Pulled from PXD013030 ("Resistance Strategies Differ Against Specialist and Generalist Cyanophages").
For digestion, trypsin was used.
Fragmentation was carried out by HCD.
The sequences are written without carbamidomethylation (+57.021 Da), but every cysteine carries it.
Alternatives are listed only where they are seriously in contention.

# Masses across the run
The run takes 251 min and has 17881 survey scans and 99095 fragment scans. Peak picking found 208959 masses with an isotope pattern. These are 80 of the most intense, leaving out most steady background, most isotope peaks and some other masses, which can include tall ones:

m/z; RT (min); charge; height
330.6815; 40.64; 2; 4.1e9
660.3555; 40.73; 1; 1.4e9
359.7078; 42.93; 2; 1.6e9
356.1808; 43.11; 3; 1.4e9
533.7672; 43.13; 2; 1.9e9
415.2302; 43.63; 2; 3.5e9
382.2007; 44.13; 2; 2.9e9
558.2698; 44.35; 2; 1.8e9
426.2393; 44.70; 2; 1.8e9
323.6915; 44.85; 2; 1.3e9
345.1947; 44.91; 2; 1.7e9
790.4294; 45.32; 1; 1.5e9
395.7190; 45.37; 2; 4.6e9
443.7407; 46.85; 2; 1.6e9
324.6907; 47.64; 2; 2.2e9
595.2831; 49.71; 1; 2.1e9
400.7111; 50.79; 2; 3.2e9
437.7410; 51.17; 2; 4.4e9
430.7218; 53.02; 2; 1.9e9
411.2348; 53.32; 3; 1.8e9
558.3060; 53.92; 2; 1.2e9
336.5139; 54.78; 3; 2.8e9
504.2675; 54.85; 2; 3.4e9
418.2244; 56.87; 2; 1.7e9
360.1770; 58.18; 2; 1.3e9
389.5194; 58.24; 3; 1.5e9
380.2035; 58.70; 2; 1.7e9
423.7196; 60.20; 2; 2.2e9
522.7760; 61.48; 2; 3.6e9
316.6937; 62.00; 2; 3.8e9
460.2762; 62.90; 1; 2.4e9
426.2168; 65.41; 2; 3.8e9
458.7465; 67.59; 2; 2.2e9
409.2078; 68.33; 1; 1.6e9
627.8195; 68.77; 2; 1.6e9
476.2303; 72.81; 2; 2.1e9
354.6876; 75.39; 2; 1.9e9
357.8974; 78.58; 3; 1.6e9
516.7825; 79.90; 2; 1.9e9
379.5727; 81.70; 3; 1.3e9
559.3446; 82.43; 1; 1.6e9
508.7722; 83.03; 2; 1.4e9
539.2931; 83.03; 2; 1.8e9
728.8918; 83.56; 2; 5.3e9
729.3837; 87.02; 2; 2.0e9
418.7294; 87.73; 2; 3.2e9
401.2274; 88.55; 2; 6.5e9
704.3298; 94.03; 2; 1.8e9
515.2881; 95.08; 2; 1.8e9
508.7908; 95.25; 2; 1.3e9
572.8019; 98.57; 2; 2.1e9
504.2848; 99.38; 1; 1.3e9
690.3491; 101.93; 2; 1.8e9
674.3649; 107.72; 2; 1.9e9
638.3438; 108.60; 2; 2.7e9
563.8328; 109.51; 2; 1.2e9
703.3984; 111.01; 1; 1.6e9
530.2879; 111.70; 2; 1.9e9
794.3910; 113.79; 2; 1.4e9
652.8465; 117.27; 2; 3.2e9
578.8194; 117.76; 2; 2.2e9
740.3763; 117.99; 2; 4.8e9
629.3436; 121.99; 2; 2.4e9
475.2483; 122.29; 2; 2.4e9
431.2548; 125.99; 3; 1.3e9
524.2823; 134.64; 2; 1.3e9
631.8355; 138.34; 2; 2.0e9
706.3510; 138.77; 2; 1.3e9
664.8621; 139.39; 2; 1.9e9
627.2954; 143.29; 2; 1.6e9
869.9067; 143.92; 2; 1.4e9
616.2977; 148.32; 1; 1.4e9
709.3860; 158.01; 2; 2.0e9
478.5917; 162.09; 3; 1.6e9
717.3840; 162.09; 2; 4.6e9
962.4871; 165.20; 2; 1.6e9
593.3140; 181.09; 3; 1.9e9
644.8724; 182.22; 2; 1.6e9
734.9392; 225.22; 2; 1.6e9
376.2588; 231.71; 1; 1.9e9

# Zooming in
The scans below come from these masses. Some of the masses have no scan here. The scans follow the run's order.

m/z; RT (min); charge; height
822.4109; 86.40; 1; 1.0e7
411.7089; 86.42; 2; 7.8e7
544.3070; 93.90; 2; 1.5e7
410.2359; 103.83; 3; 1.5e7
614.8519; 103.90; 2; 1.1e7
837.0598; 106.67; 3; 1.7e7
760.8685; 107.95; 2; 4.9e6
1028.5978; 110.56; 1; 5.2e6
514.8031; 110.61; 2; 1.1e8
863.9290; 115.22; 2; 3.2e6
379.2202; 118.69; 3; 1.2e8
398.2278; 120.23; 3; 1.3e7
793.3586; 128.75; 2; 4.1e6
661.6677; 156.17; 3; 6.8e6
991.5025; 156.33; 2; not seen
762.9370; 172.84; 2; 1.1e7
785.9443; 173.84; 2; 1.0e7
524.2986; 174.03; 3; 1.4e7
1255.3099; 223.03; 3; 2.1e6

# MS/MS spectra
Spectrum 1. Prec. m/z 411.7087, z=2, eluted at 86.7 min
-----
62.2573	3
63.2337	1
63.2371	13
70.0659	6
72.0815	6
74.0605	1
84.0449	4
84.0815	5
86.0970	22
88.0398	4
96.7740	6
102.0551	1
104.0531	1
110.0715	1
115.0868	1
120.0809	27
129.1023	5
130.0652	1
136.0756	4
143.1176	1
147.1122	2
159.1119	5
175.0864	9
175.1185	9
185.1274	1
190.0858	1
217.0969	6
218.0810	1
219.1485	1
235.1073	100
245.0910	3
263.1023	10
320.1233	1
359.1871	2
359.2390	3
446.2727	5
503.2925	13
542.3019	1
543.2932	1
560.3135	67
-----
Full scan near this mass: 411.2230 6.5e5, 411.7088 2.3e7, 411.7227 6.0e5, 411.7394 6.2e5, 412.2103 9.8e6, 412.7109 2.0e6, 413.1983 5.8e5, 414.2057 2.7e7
Peptide call: DFGGSALR
Match probability: 0.95
Could also be: none
What each peak is: 86.0970 -> imm(L/I) | 88.0398 -> a1 | 120.0809 -> imm(F) | 175.1185 -> y1 | 185.1274 -> internal-AL | 235.1073 -> a2 | 245.0910 -> b2-H2O | 263.1023 -> b2 | 320.1233 -> b3 | 359.2390 -> y3 | 446.2727 -> y4 | 503.2925 -> y5 | 542.3019 -> y6-H2O | 560.3135 -> y6

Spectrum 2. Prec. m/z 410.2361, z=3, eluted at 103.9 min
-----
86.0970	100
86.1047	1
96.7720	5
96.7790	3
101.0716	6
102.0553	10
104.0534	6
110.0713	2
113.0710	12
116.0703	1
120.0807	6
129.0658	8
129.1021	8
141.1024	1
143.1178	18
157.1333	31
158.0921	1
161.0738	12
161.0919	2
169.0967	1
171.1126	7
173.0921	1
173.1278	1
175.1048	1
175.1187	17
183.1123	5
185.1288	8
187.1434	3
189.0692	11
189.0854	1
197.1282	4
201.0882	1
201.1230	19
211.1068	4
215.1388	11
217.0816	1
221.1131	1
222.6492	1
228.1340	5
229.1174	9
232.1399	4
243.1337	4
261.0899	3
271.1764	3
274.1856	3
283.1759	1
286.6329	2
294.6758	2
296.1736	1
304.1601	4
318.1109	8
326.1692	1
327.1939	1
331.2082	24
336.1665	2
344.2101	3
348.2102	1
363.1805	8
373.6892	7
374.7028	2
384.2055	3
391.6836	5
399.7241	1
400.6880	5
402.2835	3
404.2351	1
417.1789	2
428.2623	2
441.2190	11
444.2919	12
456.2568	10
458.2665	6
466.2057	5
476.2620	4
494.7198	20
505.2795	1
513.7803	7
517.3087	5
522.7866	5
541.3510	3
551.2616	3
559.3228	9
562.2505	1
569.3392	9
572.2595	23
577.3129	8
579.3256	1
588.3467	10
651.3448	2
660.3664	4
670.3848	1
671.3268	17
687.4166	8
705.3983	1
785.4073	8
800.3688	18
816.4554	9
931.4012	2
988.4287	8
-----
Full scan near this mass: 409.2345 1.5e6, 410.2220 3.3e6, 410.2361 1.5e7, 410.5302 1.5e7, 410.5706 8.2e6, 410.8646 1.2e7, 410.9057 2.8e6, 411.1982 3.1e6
Peptide call: ALEVEVADKVR
Match probability: 0.99
Could also be: none
What each peak is: 86.0970 -> imm(L/I) | 102.0553 -> imm(E) | 157.1333 -> a2 | 158.0921 -> y1-NH3 | 175.1187 -> y1 | 185.1288 -> b2 | 274.1856 -> y2 | 294.6758 -> y5^2 | 344.2101 -> y6^2 | 399.7241 -> y7-H2O^2 | 402.2835 -> y3 | 404.2351 -> precursor-H2O^3 | 458.2665 -> y8^2 | 513.7803 -> y9-H2O^2 | 517.3087 -> y4 | 522.7866 -> y9^2 | 579.3256 -> y10^2 | 588.3467 -> y5 | 670.3848 -> y6-NH3 | 687.4166 -> y6 | 816.4554 -> y7
Apparently also in the isolation window: AGLGMEVMHER, 3+, precursor 410.53. Ions: 129.0658 -> b2 | 304.1601 -> y2 | 441.2190 -> y3 | 572.2595 -> y4 | 671.3268 -> y5 | 800.3688 -> y6 | 988.4287 -> y8

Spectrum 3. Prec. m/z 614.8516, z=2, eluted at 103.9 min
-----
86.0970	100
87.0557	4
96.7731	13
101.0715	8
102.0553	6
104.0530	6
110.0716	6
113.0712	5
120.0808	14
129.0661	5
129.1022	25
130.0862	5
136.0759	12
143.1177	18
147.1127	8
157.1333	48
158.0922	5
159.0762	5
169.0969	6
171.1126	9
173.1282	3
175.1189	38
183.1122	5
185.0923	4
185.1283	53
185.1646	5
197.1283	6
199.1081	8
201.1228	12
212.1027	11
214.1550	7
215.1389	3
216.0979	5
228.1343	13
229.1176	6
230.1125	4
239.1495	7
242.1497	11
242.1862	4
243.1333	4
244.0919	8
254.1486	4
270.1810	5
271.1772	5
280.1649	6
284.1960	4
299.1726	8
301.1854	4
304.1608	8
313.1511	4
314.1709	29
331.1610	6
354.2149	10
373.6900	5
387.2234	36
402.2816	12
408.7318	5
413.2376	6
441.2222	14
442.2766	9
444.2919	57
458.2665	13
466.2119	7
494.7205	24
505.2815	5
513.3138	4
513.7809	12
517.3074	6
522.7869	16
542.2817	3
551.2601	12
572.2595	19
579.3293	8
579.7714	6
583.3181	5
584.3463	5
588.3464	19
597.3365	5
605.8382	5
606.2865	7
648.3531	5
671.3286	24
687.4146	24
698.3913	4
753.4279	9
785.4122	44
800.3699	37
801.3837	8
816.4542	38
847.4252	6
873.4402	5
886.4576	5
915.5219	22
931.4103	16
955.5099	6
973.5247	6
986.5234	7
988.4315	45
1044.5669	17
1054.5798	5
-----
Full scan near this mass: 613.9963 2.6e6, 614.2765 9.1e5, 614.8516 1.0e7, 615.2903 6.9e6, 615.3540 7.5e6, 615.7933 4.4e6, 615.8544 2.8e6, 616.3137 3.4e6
Same neutral mass as scan 2, at another charge and at about the same time. Recurring here: scan 2's y3, y4, y5, y6, y7, y8^2, y9^2 and y10^2.
Peptide call: ALEVEVADKVR
Match probability: 0.90
Could also be: none
What each peak is: 86.0970 -> imm(L/I) | 102.0553 -> imm(E) | 157.1333 -> a2 | 158.0922 -> y1-NH3 | 175.1189 -> y1 | 185.1283 -> b2 | 314.1709 -> b3 | 402.2816 -> y3 | 408.7318 -> y7^2 | 413.2376 -> b4 | 458.2665 -> y8^2 | 513.7809 -> y9-H2O^2 | 517.3074 -> y4 | 522.7869 -> y9^2 | 542.2817 -> b5 | 579.3293 -> y10^2 | 588.3464 -> y5 | 605.8382 -> precursor-H2O^2 | 687.4146 -> y6 | 816.4542 -> y7 | 915.5219 -> y8 | 955.5099 -> b9 | 1044.5669 -> y9 | 1054.5798 -> b10
Apparently also in the isolation window: AGLGMEVMHER, 2+, precursor 615.29. Ions: 129.0661 -> b2 | 242.1497 -> b3 | 299.1726 -> b4 | 304.1608 -> y2 | 441.2222 -> y3 | 572.2595 -> y4 | 671.3286 -> y5 | 800.3699 -> y6 | 931.4103 -> y7 | 988.4315 -> y8

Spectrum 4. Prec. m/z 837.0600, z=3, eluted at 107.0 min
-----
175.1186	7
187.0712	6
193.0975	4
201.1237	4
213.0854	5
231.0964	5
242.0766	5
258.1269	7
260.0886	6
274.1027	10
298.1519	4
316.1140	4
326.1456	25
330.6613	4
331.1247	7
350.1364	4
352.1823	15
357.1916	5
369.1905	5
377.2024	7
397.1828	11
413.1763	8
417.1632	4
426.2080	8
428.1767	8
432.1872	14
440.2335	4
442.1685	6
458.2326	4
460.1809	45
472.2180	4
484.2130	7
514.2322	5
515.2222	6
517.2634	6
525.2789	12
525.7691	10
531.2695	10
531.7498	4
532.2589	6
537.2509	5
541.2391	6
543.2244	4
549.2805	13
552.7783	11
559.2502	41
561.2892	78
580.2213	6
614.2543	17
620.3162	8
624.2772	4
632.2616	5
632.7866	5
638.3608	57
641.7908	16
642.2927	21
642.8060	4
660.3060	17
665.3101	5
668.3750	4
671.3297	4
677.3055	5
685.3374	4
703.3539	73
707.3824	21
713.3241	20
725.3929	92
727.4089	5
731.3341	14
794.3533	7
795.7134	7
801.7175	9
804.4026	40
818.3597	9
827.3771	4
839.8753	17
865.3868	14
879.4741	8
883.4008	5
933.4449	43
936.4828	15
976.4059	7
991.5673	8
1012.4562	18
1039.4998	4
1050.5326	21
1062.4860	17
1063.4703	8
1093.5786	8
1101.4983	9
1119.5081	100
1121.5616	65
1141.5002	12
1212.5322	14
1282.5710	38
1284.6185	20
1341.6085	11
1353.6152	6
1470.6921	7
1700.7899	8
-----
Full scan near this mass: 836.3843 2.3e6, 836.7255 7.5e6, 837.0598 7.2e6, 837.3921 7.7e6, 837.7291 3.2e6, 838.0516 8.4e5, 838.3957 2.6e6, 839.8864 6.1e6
Peptide call: unassigned

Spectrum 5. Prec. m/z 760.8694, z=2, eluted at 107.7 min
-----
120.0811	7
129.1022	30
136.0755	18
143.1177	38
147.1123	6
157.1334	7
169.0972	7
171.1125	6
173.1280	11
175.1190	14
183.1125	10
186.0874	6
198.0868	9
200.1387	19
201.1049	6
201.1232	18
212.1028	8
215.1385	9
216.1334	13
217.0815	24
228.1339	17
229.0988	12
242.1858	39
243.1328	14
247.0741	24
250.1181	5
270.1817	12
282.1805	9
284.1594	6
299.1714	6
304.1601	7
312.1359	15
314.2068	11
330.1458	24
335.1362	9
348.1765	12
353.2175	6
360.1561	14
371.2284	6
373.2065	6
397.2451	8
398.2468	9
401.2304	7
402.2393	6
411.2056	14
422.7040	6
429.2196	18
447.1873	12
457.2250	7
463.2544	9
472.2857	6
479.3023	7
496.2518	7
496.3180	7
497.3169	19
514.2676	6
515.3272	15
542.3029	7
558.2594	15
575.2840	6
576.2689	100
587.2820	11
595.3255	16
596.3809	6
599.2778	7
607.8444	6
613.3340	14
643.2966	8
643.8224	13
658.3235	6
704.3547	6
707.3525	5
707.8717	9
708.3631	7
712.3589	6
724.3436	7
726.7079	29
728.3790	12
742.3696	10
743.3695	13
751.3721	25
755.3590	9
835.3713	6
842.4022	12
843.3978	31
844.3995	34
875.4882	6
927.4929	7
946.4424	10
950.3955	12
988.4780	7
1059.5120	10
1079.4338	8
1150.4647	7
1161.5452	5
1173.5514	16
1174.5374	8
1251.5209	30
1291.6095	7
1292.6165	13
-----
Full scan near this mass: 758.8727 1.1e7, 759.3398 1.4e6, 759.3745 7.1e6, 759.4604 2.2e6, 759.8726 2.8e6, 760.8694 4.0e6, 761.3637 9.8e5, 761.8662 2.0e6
Peptide call: MDLSKPSTQANLES
Match probability: 0.99
Could also be: none
What each peak is: 217.0815 -> y2-H2O | 247.0741 -> b2 | 348.1765 -> y3 | 360.1561 -> b3 | 447.1873 -> b4 | 558.2594 -> b5-NH3 | 575.2840 -> b5 | 587.2820 -> b11^2 | 643.2966 -> y6-H2O | 643.8224 -> b12^2 | 842.4022 -> b8-H2O | 843.3978 -> b8-NH3 | 946.4424 -> y9 | 988.4780 -> b9 | 1059.5120 -> b10 | 1173.5514 -> b11

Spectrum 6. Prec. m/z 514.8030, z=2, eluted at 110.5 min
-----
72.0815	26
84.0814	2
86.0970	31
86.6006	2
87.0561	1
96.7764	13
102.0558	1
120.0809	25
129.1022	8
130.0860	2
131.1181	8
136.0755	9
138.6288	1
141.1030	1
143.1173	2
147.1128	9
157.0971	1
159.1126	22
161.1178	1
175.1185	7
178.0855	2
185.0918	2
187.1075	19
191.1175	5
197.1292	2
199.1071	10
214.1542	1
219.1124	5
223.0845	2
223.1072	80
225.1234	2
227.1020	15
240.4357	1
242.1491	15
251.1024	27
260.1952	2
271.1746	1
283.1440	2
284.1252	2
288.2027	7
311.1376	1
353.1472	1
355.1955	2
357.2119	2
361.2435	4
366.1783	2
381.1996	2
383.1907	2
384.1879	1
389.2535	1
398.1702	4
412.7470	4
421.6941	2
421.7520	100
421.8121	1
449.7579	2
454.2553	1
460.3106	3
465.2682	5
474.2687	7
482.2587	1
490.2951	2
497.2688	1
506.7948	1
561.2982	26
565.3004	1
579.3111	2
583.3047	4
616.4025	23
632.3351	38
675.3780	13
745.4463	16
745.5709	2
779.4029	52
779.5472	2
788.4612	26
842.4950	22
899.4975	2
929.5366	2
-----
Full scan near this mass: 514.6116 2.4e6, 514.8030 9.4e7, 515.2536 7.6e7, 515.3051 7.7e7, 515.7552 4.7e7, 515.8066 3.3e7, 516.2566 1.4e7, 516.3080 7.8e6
Peptide call: VSPEGVVTLK
Match probability: 0.99
Could also be: none
What each peak is: 72.0815 -> imm(V) | 84.0814 -> imm(K-NH3) | 86.0970 -> imm(L/I) | 102.0558 -> imm(E) | 129.1022 -> y1-H2O | 130.0860 -> y1-NH3 | 147.1128 -> y1 | 159.1126 -> a2 | 187.1075 -> b2 | 260.1952 -> y2 | 284.1252 -> internal-PEG | 357.2119 -> internal-GVVT | 361.2435 -> y3 | 383.1907 -> internal-PEGV | 412.7470 -> y8-H2O^2 | 421.7520 -> y8^2 | 460.3106 -> y4 | 465.2682 -> y9^2 | 482.2587 -> internal-PEGVV | 583.3047 -> internal-PEGVVT | 616.4025 -> y6 | 745.4463 -> y7 | 842.4950 -> y8 | 929.5366 -> y9
Apparently also in the isolation window: SYFASGELR, 2+, precursor 515.25. Ions: 175.1185 -> y1 | 251.1024 -> b2 | 288.2027 -> y2 | 398.1702 -> b3 | 474.2687 -> y4 | 561.2982 -> y5 | 632.3351 -> y6 | 779.4029 -> y7

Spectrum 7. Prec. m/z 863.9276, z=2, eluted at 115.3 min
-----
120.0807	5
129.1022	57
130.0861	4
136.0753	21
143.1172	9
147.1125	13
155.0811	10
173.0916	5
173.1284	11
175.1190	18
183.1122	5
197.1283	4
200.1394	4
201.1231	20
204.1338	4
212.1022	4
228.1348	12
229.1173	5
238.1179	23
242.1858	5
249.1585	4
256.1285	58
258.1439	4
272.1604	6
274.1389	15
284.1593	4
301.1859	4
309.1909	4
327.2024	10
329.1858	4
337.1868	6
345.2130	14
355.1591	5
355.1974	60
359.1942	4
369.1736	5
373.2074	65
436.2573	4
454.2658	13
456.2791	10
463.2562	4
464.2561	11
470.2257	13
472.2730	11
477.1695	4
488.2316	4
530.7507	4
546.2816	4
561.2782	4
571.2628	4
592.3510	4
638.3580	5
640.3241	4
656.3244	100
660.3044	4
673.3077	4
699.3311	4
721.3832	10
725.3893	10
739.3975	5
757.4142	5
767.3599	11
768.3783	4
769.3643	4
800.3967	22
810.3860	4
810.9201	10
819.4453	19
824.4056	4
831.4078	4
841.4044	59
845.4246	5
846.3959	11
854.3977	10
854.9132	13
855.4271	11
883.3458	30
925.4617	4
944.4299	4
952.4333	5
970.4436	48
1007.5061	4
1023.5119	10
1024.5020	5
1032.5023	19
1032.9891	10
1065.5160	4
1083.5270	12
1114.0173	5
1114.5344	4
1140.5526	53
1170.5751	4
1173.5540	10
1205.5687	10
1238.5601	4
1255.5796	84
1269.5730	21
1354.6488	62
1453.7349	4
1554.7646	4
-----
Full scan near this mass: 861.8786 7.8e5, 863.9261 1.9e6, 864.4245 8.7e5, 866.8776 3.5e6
Peptide call: ATTVVDGLEGQPAS(+27.99)PEK
Match probability: 0.70
Could also be: another sequence or form 0.30
What each peak is: 129.1022 -> y1-H2O | 130.0861 -> y1-NH3 | 147.1125 -> y1 | 155.0811 -> b2-H2O | 173.0916 -> b2 | 173.1284 -> internal-TV-CO | 183.1122 -> internal-TV-H2O | 201.1231 -> internal-TV | 256.1285 -> b3-H2O | 258.1439 -> y2-H2O | 274.1389 -> b3 | 345.2130 -> a4 | 355.1974 -> b4-H2O | 373.2074 -> b4 | 454.2658 -> b5-H2O | 470.2257 -> y4-H2O | 472.2730 -> b5 | 488.2316 -> y4 | 656.3244 -> y6 | 739.3975 -> b8-H2O | 757.4142 -> b8 | 767.3599 -> y7-NH3 | 769.3643 -> y15-NH3^2 | 841.4044 -> y8 | 854.9132 -> precursor-H2O^2 | 925.4617 -> b10-H2O | 952.4333 -> y9-H2O | 970.4436 -> y9 | 1065.5160 -> y10-H2O | 1083.5270 -> y10 | 1140.5526 -> y11 | 1238.5601 -> y12-NH3 | 1255.5796 -> y12 | 1354.6488 -> b14 | 1554.7646 -> y15

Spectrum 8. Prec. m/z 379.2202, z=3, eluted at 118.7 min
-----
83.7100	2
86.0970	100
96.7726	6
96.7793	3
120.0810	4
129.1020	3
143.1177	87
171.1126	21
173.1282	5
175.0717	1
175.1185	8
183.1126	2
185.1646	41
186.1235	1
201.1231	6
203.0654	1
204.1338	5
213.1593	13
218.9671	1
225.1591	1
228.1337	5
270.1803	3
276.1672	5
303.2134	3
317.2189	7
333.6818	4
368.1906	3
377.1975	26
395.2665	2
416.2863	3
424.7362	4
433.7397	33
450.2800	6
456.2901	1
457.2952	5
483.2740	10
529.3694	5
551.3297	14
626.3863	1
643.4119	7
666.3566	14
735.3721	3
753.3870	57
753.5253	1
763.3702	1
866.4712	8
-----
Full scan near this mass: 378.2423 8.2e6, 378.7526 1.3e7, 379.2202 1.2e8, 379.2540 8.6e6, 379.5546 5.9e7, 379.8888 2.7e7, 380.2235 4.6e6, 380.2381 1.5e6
Peptide call: GLVLSDTFKR
Match probability: 0.99
Could also be: none
What each peak is: 86.0970 -> imm(L/I) | 120.0810 -> imm(F) | 143.1177 -> a2 | 171.1126 -> b2 | 173.1282 -> internal-LS-CO | 175.0717 -> internal-SD-CO | 175.1185 -> y1 | 183.1126 -> internal-LS-H2O | 185.1646 -> internal-LV-CO | 201.1231 -> internal-LS | 203.0654 -> internal-SD | 213.1593 -> internal-LV | 270.1803 -> b3 | 276.1672 -> y4^2 | 303.2134 -> y2 | 333.6818 -> y5^2 | 368.1906 -> y6-H2O^2 | 377.1975 -> y6^2 | 424.7362 -> y7-H2O^2 | 433.7397 -> y7^2 | 450.2800 -> y3 | 483.2740 -> y8^2 | 551.3297 -> y4 | 666.3566 -> y5 | 735.3721 -> y6-H2O | 753.3870 -> y6 | 866.4712 -> y7

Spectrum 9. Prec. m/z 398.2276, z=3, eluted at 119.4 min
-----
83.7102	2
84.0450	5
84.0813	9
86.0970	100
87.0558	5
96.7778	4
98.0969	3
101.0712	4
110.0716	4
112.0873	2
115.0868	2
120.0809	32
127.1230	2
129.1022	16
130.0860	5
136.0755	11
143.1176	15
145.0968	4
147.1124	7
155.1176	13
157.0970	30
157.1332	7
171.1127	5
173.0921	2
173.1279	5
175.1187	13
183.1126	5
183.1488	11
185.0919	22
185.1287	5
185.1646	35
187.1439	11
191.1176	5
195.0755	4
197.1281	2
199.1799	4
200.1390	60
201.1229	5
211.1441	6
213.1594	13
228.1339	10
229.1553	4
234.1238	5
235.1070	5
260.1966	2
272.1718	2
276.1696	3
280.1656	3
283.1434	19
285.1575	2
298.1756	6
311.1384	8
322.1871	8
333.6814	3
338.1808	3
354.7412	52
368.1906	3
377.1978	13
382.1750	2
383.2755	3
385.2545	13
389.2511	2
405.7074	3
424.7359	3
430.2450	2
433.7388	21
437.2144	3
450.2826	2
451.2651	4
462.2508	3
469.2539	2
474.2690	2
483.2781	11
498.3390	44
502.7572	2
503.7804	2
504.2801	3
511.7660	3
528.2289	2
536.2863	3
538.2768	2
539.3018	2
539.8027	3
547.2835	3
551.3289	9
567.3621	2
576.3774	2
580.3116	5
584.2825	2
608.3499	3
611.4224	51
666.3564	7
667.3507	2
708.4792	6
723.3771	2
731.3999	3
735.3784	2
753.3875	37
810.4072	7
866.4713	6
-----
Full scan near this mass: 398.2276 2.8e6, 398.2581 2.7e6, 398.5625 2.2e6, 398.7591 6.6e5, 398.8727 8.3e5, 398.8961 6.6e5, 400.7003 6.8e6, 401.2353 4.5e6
Peptide call: no peptide assigned

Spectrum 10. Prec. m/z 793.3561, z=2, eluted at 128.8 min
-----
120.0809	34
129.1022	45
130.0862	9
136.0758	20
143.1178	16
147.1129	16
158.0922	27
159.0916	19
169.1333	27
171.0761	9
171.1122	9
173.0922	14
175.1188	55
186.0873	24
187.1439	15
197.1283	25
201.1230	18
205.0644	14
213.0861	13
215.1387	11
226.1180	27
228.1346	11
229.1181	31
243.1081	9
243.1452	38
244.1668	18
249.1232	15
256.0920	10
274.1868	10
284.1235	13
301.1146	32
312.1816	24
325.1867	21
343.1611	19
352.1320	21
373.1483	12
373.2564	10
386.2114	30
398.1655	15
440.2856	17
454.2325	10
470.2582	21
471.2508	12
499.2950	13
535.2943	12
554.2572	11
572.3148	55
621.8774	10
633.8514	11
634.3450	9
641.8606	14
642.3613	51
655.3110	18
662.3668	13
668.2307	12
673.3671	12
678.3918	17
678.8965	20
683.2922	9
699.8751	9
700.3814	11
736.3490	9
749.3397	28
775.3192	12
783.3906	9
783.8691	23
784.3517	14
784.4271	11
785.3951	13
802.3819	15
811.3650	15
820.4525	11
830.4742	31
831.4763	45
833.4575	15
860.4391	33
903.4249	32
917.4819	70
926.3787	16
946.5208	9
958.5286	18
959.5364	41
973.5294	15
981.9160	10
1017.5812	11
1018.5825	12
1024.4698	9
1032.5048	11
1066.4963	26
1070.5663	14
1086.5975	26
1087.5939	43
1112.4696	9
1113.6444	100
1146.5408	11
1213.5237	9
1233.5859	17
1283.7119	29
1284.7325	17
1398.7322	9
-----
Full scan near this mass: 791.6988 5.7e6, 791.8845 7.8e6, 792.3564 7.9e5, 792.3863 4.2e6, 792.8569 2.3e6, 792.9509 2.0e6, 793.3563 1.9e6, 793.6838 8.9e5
Peptide call: M(+15.99)GFSNDPFTPAQTR with an M+1 precursor
Match probability: 0.90
Could also be: none
What each peak is: 120.0809 -> imm(F) | 158.0922 -> y1-NH3 | 175.1188 -> y1 | 205.0644 -> b2 | 352.1320 -> b3 | 386.2114 -> y3-H2O | 572.3148 -> y5 | 668.2307 -> b6 | 673.3671 -> y6 | 784.3517 -> precursor-NH3^2 | 917.4819 -> y8 | 1032.5048 -> y9 | 1146.5408 -> y10 | 1233.5859 -> y11

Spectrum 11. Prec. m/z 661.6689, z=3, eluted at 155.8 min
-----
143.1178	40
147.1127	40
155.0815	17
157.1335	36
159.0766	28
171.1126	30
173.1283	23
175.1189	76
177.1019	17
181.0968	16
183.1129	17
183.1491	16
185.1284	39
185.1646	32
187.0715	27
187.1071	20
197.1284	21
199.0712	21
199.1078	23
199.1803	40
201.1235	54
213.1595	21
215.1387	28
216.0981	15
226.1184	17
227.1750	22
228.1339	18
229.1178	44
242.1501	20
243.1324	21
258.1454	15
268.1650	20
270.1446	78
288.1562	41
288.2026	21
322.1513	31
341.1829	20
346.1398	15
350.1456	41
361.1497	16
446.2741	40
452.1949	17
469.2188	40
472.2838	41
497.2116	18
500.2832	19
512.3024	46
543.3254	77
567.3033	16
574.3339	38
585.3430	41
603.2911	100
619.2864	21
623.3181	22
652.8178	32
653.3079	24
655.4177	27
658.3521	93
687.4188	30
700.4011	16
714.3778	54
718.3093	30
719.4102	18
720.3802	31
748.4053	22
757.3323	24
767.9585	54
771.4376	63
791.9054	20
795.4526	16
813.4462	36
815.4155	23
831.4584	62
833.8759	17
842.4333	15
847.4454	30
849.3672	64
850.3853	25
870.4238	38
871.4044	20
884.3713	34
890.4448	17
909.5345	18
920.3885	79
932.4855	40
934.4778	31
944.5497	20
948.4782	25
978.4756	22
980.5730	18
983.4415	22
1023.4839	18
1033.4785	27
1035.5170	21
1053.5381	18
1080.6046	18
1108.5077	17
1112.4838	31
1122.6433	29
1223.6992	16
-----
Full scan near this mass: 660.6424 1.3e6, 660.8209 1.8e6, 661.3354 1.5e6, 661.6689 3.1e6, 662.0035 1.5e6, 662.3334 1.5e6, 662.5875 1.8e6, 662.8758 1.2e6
Peptide call: MNHCVLEVEVIDAPTVR with an M+1 precursor
Match probability: 0.99
Could also be: none
What each peak is: 175.1189 -> y1 | 228.1339 -> y4-NH3^2 | 472.2838 -> y4 | 500.2832 -> y9^2 | 543.3254 -> y5 | 658.3521 -> y6 | 771.4376 -> y7 | 791.9054 -> y14-NH3^2 | 884.3713 -> b7 | 983.4415 -> b8 | 1080.6046 -> y10-H2O | 1112.4838 -> b9

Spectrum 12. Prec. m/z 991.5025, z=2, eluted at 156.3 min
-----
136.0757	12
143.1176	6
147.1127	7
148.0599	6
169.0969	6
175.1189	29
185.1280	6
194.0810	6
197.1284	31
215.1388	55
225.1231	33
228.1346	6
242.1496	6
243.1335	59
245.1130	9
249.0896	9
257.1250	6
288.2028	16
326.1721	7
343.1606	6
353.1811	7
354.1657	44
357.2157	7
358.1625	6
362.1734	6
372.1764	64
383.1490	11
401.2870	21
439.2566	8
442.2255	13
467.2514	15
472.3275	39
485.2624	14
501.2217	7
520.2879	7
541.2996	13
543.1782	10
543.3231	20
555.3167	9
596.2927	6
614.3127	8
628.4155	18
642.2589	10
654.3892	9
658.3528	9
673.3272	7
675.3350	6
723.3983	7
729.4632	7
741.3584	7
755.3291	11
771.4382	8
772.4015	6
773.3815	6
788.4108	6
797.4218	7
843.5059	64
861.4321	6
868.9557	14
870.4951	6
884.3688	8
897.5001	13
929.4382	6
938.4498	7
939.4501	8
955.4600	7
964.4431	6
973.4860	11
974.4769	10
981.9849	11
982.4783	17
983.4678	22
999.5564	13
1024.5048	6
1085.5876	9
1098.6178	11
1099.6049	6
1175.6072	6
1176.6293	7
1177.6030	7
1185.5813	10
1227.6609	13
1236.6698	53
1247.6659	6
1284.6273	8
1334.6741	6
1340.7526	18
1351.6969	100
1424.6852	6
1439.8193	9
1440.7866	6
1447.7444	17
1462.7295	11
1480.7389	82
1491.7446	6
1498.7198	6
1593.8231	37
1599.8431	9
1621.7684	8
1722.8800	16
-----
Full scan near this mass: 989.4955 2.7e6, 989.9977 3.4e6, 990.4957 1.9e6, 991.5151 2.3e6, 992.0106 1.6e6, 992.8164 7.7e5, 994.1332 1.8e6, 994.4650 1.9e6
Peptide call: MNHCVLEVEVIDAPTVR
Match probability: 0.90
Could also be: none
What each peak is: 175.1189 -> y1 | 383.1490 -> b3 | 541.2996 -> y10-NH3^2 | 543.1782 -> b4 | 543.3231 -> y5 | 642.2589 -> b5 | 658.3528 -> y6 | 755.3291 -> b6 | 771.4382 -> y7 | 868.9557 -> y15^2 | 870.4951 -> y8 | 884.3688 -> b7 | 982.4783 -> precursor-H2O^2 | 999.5564 -> y9 | 1098.6178 -> y10 | 1227.6609 -> y11 | 1340.7526 -> y12 | 1439.8193 -> y13 | 1599.8431 -> y14

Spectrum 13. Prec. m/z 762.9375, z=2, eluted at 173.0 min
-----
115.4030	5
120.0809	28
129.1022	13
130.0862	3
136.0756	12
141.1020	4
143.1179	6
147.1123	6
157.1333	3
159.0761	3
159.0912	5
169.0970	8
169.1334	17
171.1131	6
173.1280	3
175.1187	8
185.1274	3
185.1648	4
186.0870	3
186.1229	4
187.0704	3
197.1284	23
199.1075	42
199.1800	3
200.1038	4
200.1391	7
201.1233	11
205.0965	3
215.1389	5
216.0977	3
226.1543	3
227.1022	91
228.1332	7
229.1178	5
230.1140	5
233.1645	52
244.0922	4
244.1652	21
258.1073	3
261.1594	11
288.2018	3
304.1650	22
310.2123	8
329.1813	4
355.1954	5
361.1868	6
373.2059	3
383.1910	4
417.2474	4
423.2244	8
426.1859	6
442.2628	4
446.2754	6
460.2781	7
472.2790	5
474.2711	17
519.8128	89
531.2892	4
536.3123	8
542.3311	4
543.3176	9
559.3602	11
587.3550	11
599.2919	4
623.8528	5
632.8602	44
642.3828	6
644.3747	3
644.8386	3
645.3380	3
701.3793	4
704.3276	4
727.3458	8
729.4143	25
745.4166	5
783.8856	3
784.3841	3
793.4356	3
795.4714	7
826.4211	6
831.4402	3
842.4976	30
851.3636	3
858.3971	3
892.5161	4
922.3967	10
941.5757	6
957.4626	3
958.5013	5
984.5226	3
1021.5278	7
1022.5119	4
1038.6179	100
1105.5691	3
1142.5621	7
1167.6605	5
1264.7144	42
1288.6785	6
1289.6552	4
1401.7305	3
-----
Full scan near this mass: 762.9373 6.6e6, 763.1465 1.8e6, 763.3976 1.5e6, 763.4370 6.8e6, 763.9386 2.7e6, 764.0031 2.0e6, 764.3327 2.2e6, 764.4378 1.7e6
Peptide call: FIPEPVISVAVEPK
Match probability: 0.99
Could also be: none
What each peak is: 120.0809 -> imm(F) | 129.1022 -> y1-H2O | 130.0862 -> y1-NH3 | 143.1179 -> internal-VA-CO | 147.1123 -> y1 | 169.1334 -> internal-PV-CO | 171.1131 -> internal-VA | 173.1280 -> internal-IS-CO | 197.1284 -> internal-PV | 199.1075 -> internal-PE-CO | 201.1233 -> internal-IS | 226.1543 -> y2-H2O | 227.1022 -> internal-PE | 229.1178 -> internal-VE | 233.1645 -> a2 | 244.1652 -> y2 | 261.1594 -> b2 | 310.2123 -> internal-PVI | 355.1954 -> y3-H2O | 373.2059 -> y3 | 423.2244 -> internal-PEPV | 472.2790 -> y4 | 519.8128 -> y10^2 | 543.3176 -> y5 | 623.8528 -> y12-H2O^2 | 632.8602 -> y12^2 | 642.3828 -> y6 | 729.4143 -> y7 | 842.4976 -> y8 | 1038.6179 -> y10 | 1167.6605 -> y11 | 1264.7144 -> y12

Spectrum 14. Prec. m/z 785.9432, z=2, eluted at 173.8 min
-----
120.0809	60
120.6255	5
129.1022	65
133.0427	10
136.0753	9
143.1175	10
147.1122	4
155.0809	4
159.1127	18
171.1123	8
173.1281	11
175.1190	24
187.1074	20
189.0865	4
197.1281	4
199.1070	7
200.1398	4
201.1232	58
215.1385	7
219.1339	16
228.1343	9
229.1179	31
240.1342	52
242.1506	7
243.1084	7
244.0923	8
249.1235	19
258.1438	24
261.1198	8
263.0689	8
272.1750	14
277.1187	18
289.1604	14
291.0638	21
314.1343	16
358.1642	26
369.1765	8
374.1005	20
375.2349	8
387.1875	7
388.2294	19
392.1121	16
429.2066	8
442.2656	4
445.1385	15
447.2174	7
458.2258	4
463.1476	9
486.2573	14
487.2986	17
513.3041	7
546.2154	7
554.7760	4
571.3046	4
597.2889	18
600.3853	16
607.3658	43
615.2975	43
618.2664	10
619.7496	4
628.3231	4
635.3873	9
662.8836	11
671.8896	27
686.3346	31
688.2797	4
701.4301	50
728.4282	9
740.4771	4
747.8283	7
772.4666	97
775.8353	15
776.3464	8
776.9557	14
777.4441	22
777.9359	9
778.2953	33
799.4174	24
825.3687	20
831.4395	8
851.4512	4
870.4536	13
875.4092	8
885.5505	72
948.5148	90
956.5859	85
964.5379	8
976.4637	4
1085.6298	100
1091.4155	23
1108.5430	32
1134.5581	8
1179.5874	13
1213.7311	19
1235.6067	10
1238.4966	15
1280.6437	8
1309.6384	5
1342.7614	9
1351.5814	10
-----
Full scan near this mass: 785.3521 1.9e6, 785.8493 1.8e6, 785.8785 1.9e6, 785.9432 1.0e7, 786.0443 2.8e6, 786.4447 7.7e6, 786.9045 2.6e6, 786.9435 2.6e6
Peptide call: DIEKEALATLVVNR
Match probability: 0.99
Could also be: none
What each peak is: 175.1190 -> y1 | 197.1281 -> internal-TL-H2O | 201.1232 -> a2 | 215.1385 -> internal-TL | 229.1179 -> b2 | 240.1342 -> internal-EK-H2O | 258.1438 -> internal-EK | 289.1604 -> y2 | 358.1642 -> b3 | 369.1765 -> internal-EKE-H2O | 387.1875 -> internal-EKE | 388.2294 -> y3 | 442.2656 -> internal-KEAL | 458.2258 -> internal-EKEA | 486.2573 -> b4 | 487.2986 -> y4 | 597.2889 -> b5-H2O | 600.3853 -> y5 | 607.3658 -> y11^2 | 615.2975 -> b5 | 662.8836 -> y12-H2O^2 | 671.8896 -> y12^2 | 686.3346 -> b6 | 701.4301 -> y6 | 728.4282 -> y13^2 | 772.4666 -> y7 | 799.4174 -> b7 | 870.4536 -> b8 | 885.5505 -> y8 | 956.5859 -> y9 | 1085.6298 -> y10 | 1213.7311 -> y11 | 1342.7614 -> y12

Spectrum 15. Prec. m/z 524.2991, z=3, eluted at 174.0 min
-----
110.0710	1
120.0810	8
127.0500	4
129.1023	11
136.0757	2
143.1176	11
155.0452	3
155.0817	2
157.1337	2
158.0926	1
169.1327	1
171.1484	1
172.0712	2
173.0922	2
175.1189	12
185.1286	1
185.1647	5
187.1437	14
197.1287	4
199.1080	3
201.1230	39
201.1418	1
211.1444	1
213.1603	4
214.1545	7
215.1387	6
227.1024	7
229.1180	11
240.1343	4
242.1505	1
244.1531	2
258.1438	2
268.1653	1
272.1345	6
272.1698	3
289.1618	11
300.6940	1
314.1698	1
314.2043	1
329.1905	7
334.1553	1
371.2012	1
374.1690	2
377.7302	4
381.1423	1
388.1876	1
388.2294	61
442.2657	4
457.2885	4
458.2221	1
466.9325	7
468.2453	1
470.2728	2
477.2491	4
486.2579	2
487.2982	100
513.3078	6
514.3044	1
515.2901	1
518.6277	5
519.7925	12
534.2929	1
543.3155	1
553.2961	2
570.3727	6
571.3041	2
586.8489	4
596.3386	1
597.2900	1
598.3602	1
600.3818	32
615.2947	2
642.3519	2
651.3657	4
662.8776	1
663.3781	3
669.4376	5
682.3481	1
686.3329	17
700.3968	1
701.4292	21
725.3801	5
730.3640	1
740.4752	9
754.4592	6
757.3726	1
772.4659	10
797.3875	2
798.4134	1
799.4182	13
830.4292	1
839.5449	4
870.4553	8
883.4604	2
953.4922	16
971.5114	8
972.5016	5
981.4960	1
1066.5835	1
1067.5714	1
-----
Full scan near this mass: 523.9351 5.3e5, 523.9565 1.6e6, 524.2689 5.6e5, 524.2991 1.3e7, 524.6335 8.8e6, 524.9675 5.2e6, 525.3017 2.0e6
Same neutral mass as scan 14, at another charge and at about the same time. The peaks in common include that scan's b8, y1, y2, y3, y4, y5, y6 and y7.
Peptide call: DIEKEALATLVVNR
Match probability: 0.99
Could also be: none
What each peak is: 155.0817 -> internal-AT-H2O | 157.1337 -> internal-AL-CO | 158.0926 -> y1-NH3 | 173.0922 -> internal-AT | 175.1189 -> y1 | 185.1286 -> internal-AL | 185.1647 -> internal-LV-CO | 187.1437 -> internal-TL-CO | 197.1287 -> internal-TL-H2O | 201.1230 -> a2 | 213.1603 -> internal-LV | 215.1387 -> internal-TL | 229.1180 -> b2 | 240.1343 -> internal-EK-H2O | 244.1531 -> y4^2 | 258.1438 -> internal-EK | 272.1345 -> y2-NH3 | 289.1618 -> y2 | 300.6940 -> y5^2 | 314.1698 -> internal-EAL | 314.2043 -> internal-TLV | 371.2012 -> y3-NH3 | 377.7302 -> y7-H2O^2 | 388.2294 -> y3 | 442.2657 -> internal-KEAL | 458.2221 -> internal-EKEA | 468.2453 -> b4-H2O | 470.2728 -> y4-NH3 | 477.2491 -> b9-H2O^2 | 486.2579 -> b4 | 487.2982 -> y4 | 543.3155 -> y10^2 | 597.2900 -> b5-H2O | 598.3602 -> y11-H2O^2 | 600.3818 -> y5 | 615.2947 -> b5 | 662.8776 -> y12-H2O^2 | 663.3781 -> y12-NH3^2 | 686.3329 -> b6 | 701.4292 -> y6 | 754.4592 -> y7-H2O | 772.4659 -> y7 | 799.4182 -> b7 | 870.4553 -> b8 | 953.4922 -> b9-H2O | 971.5114 -> b9 | 1066.5835 -> b10-H2O

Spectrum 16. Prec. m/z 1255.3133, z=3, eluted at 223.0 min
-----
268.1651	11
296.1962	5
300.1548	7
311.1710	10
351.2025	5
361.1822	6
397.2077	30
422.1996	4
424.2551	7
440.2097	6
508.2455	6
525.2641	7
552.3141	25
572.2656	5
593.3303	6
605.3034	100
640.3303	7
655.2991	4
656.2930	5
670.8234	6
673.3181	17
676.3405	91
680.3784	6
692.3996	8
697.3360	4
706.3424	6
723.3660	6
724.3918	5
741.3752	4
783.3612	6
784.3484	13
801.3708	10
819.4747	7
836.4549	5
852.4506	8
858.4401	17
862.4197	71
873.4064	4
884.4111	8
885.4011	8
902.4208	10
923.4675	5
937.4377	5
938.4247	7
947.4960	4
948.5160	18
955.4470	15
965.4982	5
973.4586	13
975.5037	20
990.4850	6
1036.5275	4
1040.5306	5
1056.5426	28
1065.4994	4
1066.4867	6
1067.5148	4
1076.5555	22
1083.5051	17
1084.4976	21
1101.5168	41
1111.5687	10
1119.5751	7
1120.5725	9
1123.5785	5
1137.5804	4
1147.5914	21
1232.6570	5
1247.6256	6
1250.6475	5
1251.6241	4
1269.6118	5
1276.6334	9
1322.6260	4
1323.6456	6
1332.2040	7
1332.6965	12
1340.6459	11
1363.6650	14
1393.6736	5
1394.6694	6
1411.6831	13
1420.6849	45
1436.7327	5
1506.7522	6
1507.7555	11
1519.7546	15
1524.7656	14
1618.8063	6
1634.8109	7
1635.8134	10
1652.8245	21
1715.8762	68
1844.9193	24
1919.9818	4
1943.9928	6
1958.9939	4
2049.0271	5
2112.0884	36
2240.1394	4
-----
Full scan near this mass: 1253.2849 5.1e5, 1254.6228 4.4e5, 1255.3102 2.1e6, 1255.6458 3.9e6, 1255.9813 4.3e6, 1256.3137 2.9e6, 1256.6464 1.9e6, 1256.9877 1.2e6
Peptide call: DIASANTGATAQPAAAIQPAVEPVVGSEATLWAPFGER
Match probability: 0.90
Could also be: none
What each peak is: 268.1651 -> internal-PAV | 296.1962 -> internal-PVV | 300.1548 -> b3 | 311.1710 -> internal-PAAA | 361.1822 -> y3 | 397.2077 -> internal-PAVE | 424.2551 -> internal-PAAAI | 440.2097 -> b5-H2O | 552.3141 -> internal-PAAAIQ | 572.2656 -> b6 | 593.3303 -> internal-PAVEPV | 605.3034 -> y5 | 655.2991 -> b7-H2O | 656.2930 -> b7-NH3 | 673.3181 -> b7 | 676.3405 -> y6 | 783.3612 -> b9-H2O | 784.3484 -> b9-NH3 | 801.3708 -> b9 | 858.4401 -> y16^2 | 862.4197 -> y7 | 884.4111 -> b10-H2O | 885.4011 -> b10-NH3 | 902.4208 -> b10 | 955.4470 -> b11-H2O | 973.4586 -> b11 | 975.5037 -> y8 | 1056.5426 -> y20^2 | 1076.5555 -> y9 | 1083.5051 -> b12-H2O | 1084.4976 -> b12-NH3 | 1101.5168 -> b12 | 1111.5687 -> y21-H2O^2 | 1120.5725 -> y21^2 | 1147.5914 -> y10 | 1269.6118 -> b14 | 1276.6334 -> y11 | 1322.6260 -> b15-H2O | 1332.2040 -> y26^2 | 1332.6965 -> y26^2 isotope | 1340.6459 -> b15 | 1363.6650 -> y12 | 1393.6736 -> b16-H2O | 1394.6694 -> b16-H2O isotope | 1411.6831 -> b16 | 1420.6849 -> y13 | 1506.7522 -> b17-H2O | 1519.7546 -> y14 | 1524.7656 -> b17 | 1634.8109 -> b18-H2O | 1635.8134 -> b18-H2O isotope | 1652.8245 -> b18 | 1715.8762 -> y16 | 1844.9193 -> y17 | 1919.9818 -> b21 | 1943.9928 -> y18 | 2049.0271 -> b22 | 2112.0884 -> y20 | 2240.1394 -> y21

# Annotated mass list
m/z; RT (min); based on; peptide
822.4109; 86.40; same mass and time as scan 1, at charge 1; DFGGSALR
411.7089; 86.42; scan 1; DFGGSALR
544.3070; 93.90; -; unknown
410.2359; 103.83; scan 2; ALEVEVADKVR
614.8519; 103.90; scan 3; ALEVEVADKVR
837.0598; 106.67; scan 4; unknown
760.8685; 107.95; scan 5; MDLSKPSTQANLES
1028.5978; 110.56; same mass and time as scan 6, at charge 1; VSPEGVVTLK
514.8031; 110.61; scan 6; VSPEGVVTLK
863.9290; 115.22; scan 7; ATTVVDGLEGQPAS(+27.99)PEK (uncertain)
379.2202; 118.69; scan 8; GLVLSDTFKR
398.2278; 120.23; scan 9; unknown
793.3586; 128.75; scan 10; M(+15.99)GFSNDPFTPAQTR with an M+1 precursor
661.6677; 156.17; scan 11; MNHCVLEVEVIDAPTVR with an M+1 precursor
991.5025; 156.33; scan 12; MNHCVLEVEVIDAPTVR
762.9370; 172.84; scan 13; FIPEPVISVAVEPK
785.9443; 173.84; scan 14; DIEKEALATLVVNR
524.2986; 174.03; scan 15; DIEKEALATLVVNR
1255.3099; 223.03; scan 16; DIASANTGATAQPAAAIQPAVEPVVGSEATLWAPFGER